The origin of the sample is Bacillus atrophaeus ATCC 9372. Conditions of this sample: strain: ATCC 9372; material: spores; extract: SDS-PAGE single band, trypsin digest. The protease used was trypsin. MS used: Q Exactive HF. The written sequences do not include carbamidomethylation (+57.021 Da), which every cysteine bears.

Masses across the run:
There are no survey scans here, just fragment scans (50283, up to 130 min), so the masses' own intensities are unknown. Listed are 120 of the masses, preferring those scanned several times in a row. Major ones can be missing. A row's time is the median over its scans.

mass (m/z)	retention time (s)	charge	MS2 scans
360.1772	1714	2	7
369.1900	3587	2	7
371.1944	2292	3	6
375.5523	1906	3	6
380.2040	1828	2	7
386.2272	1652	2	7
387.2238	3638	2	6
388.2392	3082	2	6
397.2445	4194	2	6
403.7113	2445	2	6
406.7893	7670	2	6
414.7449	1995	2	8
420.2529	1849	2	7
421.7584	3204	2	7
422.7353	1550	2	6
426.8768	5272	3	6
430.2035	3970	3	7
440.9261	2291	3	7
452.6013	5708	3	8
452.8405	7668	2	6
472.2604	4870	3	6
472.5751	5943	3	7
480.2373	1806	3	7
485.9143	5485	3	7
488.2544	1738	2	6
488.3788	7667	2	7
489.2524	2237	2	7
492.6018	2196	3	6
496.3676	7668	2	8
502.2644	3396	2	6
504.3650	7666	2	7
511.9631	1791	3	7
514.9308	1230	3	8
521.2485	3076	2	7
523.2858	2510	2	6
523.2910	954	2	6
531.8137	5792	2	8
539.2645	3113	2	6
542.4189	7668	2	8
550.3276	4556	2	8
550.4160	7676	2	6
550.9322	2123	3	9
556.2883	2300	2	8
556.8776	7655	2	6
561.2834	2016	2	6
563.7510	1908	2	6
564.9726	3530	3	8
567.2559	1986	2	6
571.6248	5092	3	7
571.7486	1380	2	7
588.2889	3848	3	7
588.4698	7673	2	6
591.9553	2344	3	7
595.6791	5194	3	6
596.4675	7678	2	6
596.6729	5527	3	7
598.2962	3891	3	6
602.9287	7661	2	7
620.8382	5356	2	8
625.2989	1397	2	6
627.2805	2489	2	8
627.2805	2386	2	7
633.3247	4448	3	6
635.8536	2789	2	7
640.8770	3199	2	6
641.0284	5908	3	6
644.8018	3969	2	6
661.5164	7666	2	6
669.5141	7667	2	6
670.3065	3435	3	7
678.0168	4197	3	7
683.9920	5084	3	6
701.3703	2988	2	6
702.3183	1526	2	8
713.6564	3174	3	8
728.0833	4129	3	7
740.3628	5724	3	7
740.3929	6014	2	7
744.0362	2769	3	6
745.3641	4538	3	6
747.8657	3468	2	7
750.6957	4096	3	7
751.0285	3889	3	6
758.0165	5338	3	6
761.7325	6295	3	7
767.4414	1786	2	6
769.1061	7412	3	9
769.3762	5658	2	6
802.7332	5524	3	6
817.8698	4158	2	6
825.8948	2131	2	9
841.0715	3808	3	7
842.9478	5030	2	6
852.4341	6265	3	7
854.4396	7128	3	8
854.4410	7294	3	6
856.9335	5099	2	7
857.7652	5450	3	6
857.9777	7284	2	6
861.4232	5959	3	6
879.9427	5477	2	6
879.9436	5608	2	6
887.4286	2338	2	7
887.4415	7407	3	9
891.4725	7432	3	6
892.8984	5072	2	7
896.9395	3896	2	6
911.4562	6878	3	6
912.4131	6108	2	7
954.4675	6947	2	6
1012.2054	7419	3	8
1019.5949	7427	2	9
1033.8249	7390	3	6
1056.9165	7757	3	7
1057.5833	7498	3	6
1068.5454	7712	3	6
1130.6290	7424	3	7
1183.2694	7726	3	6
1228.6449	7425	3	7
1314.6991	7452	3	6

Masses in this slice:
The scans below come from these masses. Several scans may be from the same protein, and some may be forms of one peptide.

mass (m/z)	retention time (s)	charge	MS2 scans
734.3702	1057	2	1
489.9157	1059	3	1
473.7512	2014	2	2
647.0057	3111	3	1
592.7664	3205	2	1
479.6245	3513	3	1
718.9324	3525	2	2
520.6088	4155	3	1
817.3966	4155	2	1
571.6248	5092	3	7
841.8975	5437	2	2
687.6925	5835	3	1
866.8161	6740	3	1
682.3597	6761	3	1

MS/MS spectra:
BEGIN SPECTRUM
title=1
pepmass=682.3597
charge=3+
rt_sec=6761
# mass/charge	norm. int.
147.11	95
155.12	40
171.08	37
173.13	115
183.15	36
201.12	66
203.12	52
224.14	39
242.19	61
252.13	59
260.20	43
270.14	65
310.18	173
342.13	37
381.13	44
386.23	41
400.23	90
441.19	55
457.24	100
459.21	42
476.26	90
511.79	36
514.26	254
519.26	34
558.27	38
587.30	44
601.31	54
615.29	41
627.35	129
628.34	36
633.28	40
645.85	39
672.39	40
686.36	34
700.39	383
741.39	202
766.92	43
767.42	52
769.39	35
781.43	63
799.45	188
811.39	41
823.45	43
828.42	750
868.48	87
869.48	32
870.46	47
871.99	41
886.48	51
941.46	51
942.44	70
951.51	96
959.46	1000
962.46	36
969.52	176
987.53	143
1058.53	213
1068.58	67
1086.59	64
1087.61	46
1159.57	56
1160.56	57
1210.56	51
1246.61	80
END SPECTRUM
Peaks accounted for: y1 147.11; y2 310.18; y3 457.24; y4 514.26; y5 627.35; y6 741.39; y7 828.42; y8 959.46; y9 1058.53; y10 1159.57; y11 1246.61; b2 242.19; b5 601.31; b6 700.39; b7 799.45; b7^2 400.23; b8 886.48; b9 987.53; b10 1086.59; y7-NH3 811.39; y8-H2O 941.46; y8-NH3 942.44; y11-NH3^2 615.29; b7-H2O 781.43; b8-H2O 868.48; b9-H2O 969.52; b10-H2O 1068.58; a6 672.39; int. TV-CO 173.13; int. TV 201.12; int. EETV 459.21; y10 M+1 1160.56
Proposed peptides:
- LKEETVVSTVMSNLGFYK [99%]

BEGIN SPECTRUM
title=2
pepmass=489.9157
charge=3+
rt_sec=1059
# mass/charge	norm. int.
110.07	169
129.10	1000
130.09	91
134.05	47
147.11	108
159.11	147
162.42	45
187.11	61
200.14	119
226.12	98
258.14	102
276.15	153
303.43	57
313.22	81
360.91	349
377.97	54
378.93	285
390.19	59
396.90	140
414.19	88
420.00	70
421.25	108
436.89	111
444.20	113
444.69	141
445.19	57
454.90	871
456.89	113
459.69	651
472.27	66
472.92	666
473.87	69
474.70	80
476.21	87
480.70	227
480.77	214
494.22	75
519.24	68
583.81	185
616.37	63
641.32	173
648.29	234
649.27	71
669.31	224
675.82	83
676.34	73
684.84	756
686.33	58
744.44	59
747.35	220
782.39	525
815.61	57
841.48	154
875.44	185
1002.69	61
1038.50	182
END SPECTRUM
Peaks accounted for: y1 147.11; y2 276.15; y3 390.19; y4 519.24; y5 648.29; y6 747.35; y7 875.44; y8 1038.50; y9^2 583.81; y10^2 641.32; y11^2 684.84; y11^3 456.89; b2 187.11; y1-H2O 129.10; y1-NH3 130.09; y2-H2O 258.14; y11-H2O^2 675.82; y11-NH3^2 676.34; a2 159.11; int. SDKY 494.22
Proposed peptides:
- VSDKYKVEENEK [99%]

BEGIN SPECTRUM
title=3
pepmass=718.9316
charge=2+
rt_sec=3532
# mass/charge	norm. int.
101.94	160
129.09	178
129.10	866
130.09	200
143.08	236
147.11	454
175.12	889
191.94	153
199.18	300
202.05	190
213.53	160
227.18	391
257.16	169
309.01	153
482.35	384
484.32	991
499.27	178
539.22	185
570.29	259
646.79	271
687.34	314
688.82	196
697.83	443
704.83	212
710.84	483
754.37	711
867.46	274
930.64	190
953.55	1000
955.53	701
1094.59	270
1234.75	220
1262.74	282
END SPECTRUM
Peaks accounted for: y1 175.12; y4 484.32; y9 955.53; b2 227.18; b4 482.35; b9 953.55; b12 1262.74; y2-NH3 257.16; y10-NH3 1094.59; a2 199.18; a12 1234.75
Proposed peptides:
- ILVRPSGTEPLVR [90%]

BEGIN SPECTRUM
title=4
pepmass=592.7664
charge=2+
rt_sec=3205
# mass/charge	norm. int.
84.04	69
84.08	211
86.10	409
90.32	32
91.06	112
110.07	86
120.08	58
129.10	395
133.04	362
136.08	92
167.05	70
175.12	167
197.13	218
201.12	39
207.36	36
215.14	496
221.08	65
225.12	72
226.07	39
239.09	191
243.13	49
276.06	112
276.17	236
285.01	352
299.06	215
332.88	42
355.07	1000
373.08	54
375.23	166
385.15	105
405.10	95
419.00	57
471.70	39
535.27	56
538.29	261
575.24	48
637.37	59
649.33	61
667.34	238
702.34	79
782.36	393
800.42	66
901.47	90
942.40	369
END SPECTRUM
Peaks accounted for: y1 175.12; y2 276.17; y3 375.23; y4 538.29; y5 667.34; y6 782.36; y7 942.40; y7^2 471.70; b2 243.13; y5-H2O 649.33; b2-H2O 225.12; b3-H2O 385.15; a2 215.14; int. VT 201.12; int. CD 276.06; int. CDE 405.10; immonium E-H2O 84.04; immonium L/I 86.10; immonium C(cam) 133.04; immonium Y 136.08
Proposed peptides:
- ELCDEYVTR [99%]

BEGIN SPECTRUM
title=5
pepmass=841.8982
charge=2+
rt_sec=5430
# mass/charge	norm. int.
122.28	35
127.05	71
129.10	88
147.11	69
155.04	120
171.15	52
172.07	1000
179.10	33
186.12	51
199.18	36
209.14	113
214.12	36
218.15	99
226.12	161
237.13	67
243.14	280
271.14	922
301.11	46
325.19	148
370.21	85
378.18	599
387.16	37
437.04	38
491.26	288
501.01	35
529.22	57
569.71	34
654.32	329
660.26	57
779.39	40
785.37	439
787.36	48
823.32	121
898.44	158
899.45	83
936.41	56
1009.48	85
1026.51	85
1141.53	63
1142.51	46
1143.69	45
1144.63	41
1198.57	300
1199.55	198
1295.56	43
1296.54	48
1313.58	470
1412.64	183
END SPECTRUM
Peaks accounted for: y1 147.11; y2 218.15; y3 378.18; y4 491.26; y5 654.32; y6 785.37; y8 1026.51; y9 1141.53; y10 1198.57; y11 1313.58; y12 1412.64; b2 172.07; b3 271.14; b4 370.21; y1-H2O 129.10; y8-NH3 1009.48; y11-H2O 1295.56; y11-NH3 1296.54; b2-NH3 155.04; a3 243.14; int. NV-CO 186.12; int. NV 214.12
Proposed peptides:
- GNVVDGDQIMYICAK [99%]

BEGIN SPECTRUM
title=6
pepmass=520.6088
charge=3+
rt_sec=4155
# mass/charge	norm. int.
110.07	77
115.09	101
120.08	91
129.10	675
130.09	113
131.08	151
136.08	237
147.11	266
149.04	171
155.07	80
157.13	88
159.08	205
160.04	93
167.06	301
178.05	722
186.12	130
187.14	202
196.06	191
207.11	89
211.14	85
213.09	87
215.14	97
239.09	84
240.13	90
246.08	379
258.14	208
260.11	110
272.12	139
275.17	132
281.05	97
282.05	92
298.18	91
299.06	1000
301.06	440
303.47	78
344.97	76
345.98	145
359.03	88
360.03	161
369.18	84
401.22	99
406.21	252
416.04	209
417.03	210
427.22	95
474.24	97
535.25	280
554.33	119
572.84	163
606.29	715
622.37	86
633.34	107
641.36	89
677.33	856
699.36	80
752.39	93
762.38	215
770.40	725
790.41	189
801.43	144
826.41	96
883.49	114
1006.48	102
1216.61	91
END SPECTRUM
Peaks accounted for: y1 147.11; y2 275.17; y3 406.21; y4 535.25; y5 606.29; y6 677.33; y7 790.41; y9 1006.48; b2 159.08; b6 554.33; b7 641.36; b8 770.40; b9 883.49; y1-H2O 129.10; y1-NH3 130.09; y2-NH3 258.14; b8-H2O 752.39; a2 131.08; int. AAE 272.12; int. PLS 298.18; int. PLSE 427.22
Proposed peptides:
- ASGKPLSELAAEMQK [99%]

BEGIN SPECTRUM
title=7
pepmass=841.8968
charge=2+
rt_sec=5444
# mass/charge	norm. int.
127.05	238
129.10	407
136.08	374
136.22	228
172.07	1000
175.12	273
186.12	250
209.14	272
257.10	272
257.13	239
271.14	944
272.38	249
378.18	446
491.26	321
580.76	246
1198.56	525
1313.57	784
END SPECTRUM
The same precursor as scan 5 and at about the same time. Recurring here: scan 5's b2, b3, y3, y4, y10 and y11.
Peaks accounted for: y3 378.18; y4 491.26; y10 1198.56; y11 1313.57; b2 172.07; b3 271.14; y1-H2O 129.10; immonium Y 136.08
Proposed peptides:
- GNVVDGDQIMYICAK [90%]

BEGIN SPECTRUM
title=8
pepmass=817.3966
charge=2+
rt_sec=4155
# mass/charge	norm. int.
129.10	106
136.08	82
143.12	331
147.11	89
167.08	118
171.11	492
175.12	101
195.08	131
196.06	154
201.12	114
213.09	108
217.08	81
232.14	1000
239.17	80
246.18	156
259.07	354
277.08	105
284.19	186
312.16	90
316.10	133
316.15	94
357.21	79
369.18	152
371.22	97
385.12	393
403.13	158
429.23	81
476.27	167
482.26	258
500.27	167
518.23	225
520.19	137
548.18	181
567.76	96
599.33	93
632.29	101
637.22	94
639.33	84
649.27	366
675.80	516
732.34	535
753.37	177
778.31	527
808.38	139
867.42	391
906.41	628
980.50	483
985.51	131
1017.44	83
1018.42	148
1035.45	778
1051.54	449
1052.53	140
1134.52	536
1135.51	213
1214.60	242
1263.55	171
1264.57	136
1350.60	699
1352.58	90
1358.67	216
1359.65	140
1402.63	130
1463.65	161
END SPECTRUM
Peaks accounted for: y1 175.12; y2 232.14; y5 518.23; y6 649.27; y7 778.31; y8 906.41; y9 1035.45; y10 1134.52; y10^2 567.76; y11 1263.55; y11^2 632.29; y12 1350.60; y12^2 675.80; y13^2 732.34; b2 171.11; b3 284.19; b4 371.22; b5 500.27; b6 599.33; b9 985.51; b13 1402.63; y9-H2O 1017.44; y9-NH3 1018.42; b5-H2O 482.26; a2 143.12; p-H2O^2 808.38; int. IS 201.12; int. SE 217.08; int. SEV 316.15; int. VEK 357.21; int. VISE 429.23
Proposed peptides:
- AVISEVEKEMNGDGR [99%]
Probable co-eluting peptide: EM[Oxidation]GSYALNNYTEVK, 2+, precursor 817.87. Ions: y1 147.11; y2 246.18; b2 277.08; y4 476.27; y5 639.33; y6 753.37; y7 867.42; y8 980.50; y9 1051.54; y10 1214.60

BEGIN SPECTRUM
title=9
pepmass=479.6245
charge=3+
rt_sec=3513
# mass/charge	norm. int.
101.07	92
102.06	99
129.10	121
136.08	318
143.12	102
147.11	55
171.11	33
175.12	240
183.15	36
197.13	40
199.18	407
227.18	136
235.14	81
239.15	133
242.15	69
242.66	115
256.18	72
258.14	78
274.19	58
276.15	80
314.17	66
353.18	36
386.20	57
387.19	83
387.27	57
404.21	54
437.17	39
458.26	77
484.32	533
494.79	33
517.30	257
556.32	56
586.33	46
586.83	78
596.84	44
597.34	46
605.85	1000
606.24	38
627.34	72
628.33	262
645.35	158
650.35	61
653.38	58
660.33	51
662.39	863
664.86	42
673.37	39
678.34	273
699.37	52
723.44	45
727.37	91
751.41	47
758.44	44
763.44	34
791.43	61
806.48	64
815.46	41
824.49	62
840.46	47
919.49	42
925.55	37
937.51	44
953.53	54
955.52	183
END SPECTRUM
The same neutral mass as scan 3, at another charge and at about the same time. The peaks in common include scan 3's b2, b9, y1, y4 and y9.
Peaks accounted for: y1 175.12; y2 274.19; y3 387.27; y4 484.32; y4^2 242.66; y9 955.52; y10^2 556.32; y11^2 605.85; y12^2 662.39; b2 227.18; b7 723.44; b8 824.49; b9 953.53; y2-H2O 256.18; y8-H2O 840.46; y9-H2O 937.51; y11-H2O^2 596.84; y11-NH3^2 597.34; y12-H2O^2 653.38; b8-H2O 806.48; a2 199.18; a9 925.55; immonium E 102.06
Proposed peptides:
- ILVRPSGTEPLVR [99%]
Probable co-eluting peptide: KLSEYGLQLQEK, 3+, precursor 479.26. Ions: y1 147.11; y2 276.15; y3 404.21; b4 458.26; y4 517.30; y5 645.35; b6 678.34; y6 758.44; b7 791.43; y7 815.46; b8 919.49

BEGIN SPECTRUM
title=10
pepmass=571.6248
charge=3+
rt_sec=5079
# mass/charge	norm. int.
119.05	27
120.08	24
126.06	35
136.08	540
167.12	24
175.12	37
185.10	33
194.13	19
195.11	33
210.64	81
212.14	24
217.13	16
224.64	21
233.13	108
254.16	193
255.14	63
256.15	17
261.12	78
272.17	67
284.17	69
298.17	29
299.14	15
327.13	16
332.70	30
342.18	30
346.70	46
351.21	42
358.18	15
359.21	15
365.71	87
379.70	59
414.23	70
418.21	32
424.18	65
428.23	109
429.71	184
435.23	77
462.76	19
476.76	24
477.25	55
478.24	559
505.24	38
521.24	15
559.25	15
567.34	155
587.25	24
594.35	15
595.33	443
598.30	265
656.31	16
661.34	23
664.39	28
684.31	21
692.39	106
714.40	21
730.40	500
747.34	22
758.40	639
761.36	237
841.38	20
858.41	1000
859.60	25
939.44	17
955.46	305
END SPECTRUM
Peaks accounted for: -
Proposed peptides: no confident match

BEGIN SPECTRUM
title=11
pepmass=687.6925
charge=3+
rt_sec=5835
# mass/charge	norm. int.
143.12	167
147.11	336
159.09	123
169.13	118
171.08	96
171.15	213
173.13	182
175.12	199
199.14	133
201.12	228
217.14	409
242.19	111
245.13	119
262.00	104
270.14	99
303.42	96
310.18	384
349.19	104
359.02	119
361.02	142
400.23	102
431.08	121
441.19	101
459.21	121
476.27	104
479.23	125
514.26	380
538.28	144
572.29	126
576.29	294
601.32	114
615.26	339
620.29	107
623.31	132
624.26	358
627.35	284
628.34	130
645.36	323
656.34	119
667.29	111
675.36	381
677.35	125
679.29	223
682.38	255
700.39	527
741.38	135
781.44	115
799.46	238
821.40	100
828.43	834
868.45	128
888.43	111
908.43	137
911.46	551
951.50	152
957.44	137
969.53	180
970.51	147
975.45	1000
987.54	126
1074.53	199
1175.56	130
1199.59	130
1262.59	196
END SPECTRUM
Relative to scan 1, the neutral mass is about 16.00 Da heavier. Shared peaks include scan 1's b7^2, b9, y1, y2, y4, y5, y6 and y7. Shifted by that mass: that scan's y8 to 975.45, y9 to 1074.53, y10 to 1175.56, y11 to 1262.59.
Peaks accounted for: y1 147.11; y2 310.18; y4 514.26; y5 627.35; y6 741.38; y7 828.43; y8 975.45; y9 1074.53; y10 1175.56; y11 1262.59; b2 242.19; b5 601.32; b6 700.39; b7 799.46; b7^2 400.23; b9 987.54; y8-CH4SO 911.46; y8-H2O 957.44; y8-H2O^2 479.23; b6-H2O 682.38; b7-H2O 781.44; b9-H2O 969.53; b9-NH3 970.51; int. VV-CO 171.15; int. TV-CO 173.13; int. VV 199.14; int. TV 201.12; int. EETV 459.21
Proposed peptides:
- LKEETVVSTVM[Oxidation]SNLGFYK [99%]

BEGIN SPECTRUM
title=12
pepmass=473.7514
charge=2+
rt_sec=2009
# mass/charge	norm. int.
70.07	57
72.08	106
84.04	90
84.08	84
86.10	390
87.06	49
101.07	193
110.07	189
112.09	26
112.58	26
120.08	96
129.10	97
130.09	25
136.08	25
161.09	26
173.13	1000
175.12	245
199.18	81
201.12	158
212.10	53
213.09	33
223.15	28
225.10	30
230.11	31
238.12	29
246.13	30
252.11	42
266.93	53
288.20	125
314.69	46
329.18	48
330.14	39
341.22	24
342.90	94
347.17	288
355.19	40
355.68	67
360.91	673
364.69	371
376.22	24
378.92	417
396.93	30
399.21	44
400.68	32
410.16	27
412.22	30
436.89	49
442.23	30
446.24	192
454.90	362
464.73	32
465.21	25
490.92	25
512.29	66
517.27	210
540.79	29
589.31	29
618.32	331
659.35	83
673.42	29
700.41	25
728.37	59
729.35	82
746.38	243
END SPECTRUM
Peaks accounted for: y1 175.12; y3 347.17; y4 446.24; y5 517.27; y6 618.32; y7 746.38; b2 201.12; b3 329.18; y3-NH3 330.14; y7-H2O 728.37; y7-NH3 729.35; y7-H2O^2 364.69; b4-H2O 412.22; a2 173.13; int. QT-H2O 212.10; int. QT 230.11; immonium V 72.08; immonium Q-NH3 84.04; immonium L/I 86.10; immonium Q 101.07; immonium R-NH3 112.09
Proposed peptides:
- SIQTAVGDR [99%]

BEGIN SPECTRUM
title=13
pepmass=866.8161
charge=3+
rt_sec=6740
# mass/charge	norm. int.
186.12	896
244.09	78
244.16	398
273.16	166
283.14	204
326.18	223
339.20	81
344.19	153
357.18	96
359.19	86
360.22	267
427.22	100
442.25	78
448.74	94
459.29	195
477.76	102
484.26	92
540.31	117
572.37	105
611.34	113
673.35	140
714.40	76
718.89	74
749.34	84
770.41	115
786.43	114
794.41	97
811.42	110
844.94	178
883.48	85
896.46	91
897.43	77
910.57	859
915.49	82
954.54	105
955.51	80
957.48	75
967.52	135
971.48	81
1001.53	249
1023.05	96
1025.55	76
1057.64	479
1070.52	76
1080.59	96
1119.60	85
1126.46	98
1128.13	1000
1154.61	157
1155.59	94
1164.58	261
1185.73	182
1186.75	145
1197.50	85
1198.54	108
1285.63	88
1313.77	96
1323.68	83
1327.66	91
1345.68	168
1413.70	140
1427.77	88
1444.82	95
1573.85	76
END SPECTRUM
Compared with scan 6, the neutral mass is about 1038.62 Da heavier. Recurring here: scan 6's b8 and b9. Shifted by that mass: that scan's y1 to 1185.73 (y10 here), y3 to 1444.82 (y12 here), y4 to 1573.85 (y13 here).
Peaks accounted for: y3 360.22; y4 459.29; y5 572.37; y8 910.57; y9 1057.64; y10 1185.73; y12 1444.82; y13 1573.85; y18^2 1023.05; y20^2 1128.13; b4 344.19; b8 770.41; b9 883.48; b9^2 442.25; b10 954.54; b10^2 477.76; b11 1025.55; b12 1154.61; b13 1285.63; b14 1413.70; b16^2 844.94; b18^2 957.48; y12-NH3^2 714.40; y20-NH3^2 1119.60; b4-H2O 326.18; int. GK 186.12; int. SGK 273.16; int. PQL 339.20; int. PLSE 427.22; int. PLSELA 611.34
Proposed peptides:
- ASGKPLSELAAEMQKFPQLLVNVK [99%]

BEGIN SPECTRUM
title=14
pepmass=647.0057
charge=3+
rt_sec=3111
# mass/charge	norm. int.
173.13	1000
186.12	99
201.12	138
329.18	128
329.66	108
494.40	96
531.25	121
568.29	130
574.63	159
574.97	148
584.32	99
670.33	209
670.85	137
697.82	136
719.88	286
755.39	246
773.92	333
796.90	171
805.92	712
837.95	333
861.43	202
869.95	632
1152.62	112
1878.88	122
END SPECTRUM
Peaks accounted for: y9^2 584.32; y11^2 670.33; y12^2 719.88; y13^2 755.39; y14^2 805.92; y15^2 869.95; b2 201.12; b3 329.18; y14-CH4SO^2 773.92; y14-H2O^2 796.90; y15-CH4SO^2 837.95; y15-NH3^2 861.43; a2 173.13
Proposed peptides:
- SIQTAVGDRYVVEAM[Oxidation]RK [90%]

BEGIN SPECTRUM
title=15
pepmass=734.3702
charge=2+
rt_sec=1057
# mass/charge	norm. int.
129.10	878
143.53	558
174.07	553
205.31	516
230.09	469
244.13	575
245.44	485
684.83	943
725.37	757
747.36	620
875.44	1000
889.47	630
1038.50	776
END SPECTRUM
The same neutral mass as scan 2, at another charge and at about the same time. Recurring here: scan 2's y6, y7, y8 and y11^2.
Peaks accounted for: y6 747.36; y7 875.44; y8 1038.50; y11^2 684.83; y1-H2O 129.10; p-H2O^2 725.37; int. DK 244.13
Proposed peptides:
- VSDKYKVEENEK [90%]

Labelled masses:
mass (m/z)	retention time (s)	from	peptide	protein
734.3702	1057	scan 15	VSDKYKVEENEK	glmM
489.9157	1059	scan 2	VSDKYKVEENEK	glmM
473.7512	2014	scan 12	SIQTAVGDR	glmM
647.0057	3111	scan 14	SIQTAVGDRYVVEAM[Oxidation]RK	glmM
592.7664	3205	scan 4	ELCDEYVTR	glmM
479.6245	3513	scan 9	ILVRPSGTEPLVR	glmM
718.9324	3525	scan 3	ILVRPSGTEPLVR	glmM
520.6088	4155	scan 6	ASGKPLSELAAEMQK	glmM
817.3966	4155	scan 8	AVISEVEKEMNGDGR	glmM
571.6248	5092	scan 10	unlabelled	-
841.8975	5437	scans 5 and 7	GNVVDGDQIMYICAK	glmM
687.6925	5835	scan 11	LKEETVVSTVM[Oxidation]SNLGFYK	glmM
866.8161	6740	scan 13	ASGKPLSELAAEMQKFPQLLVNVK	glmM
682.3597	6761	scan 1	LKEETVVSTVMSNLGFYK	glmM

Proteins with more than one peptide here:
- Scans 1, 2, 3, 4, 5, 6, 7, 8, 9, 11, 12, 13, 14 and 15: 10 peptides of Phosphoglucosamine mutase (glmM, A0ABN3ZIP0). These scans cover residues 253-267, 275-292, 301-317, 354-389, 392-419 and 428-436 of its 448 residues.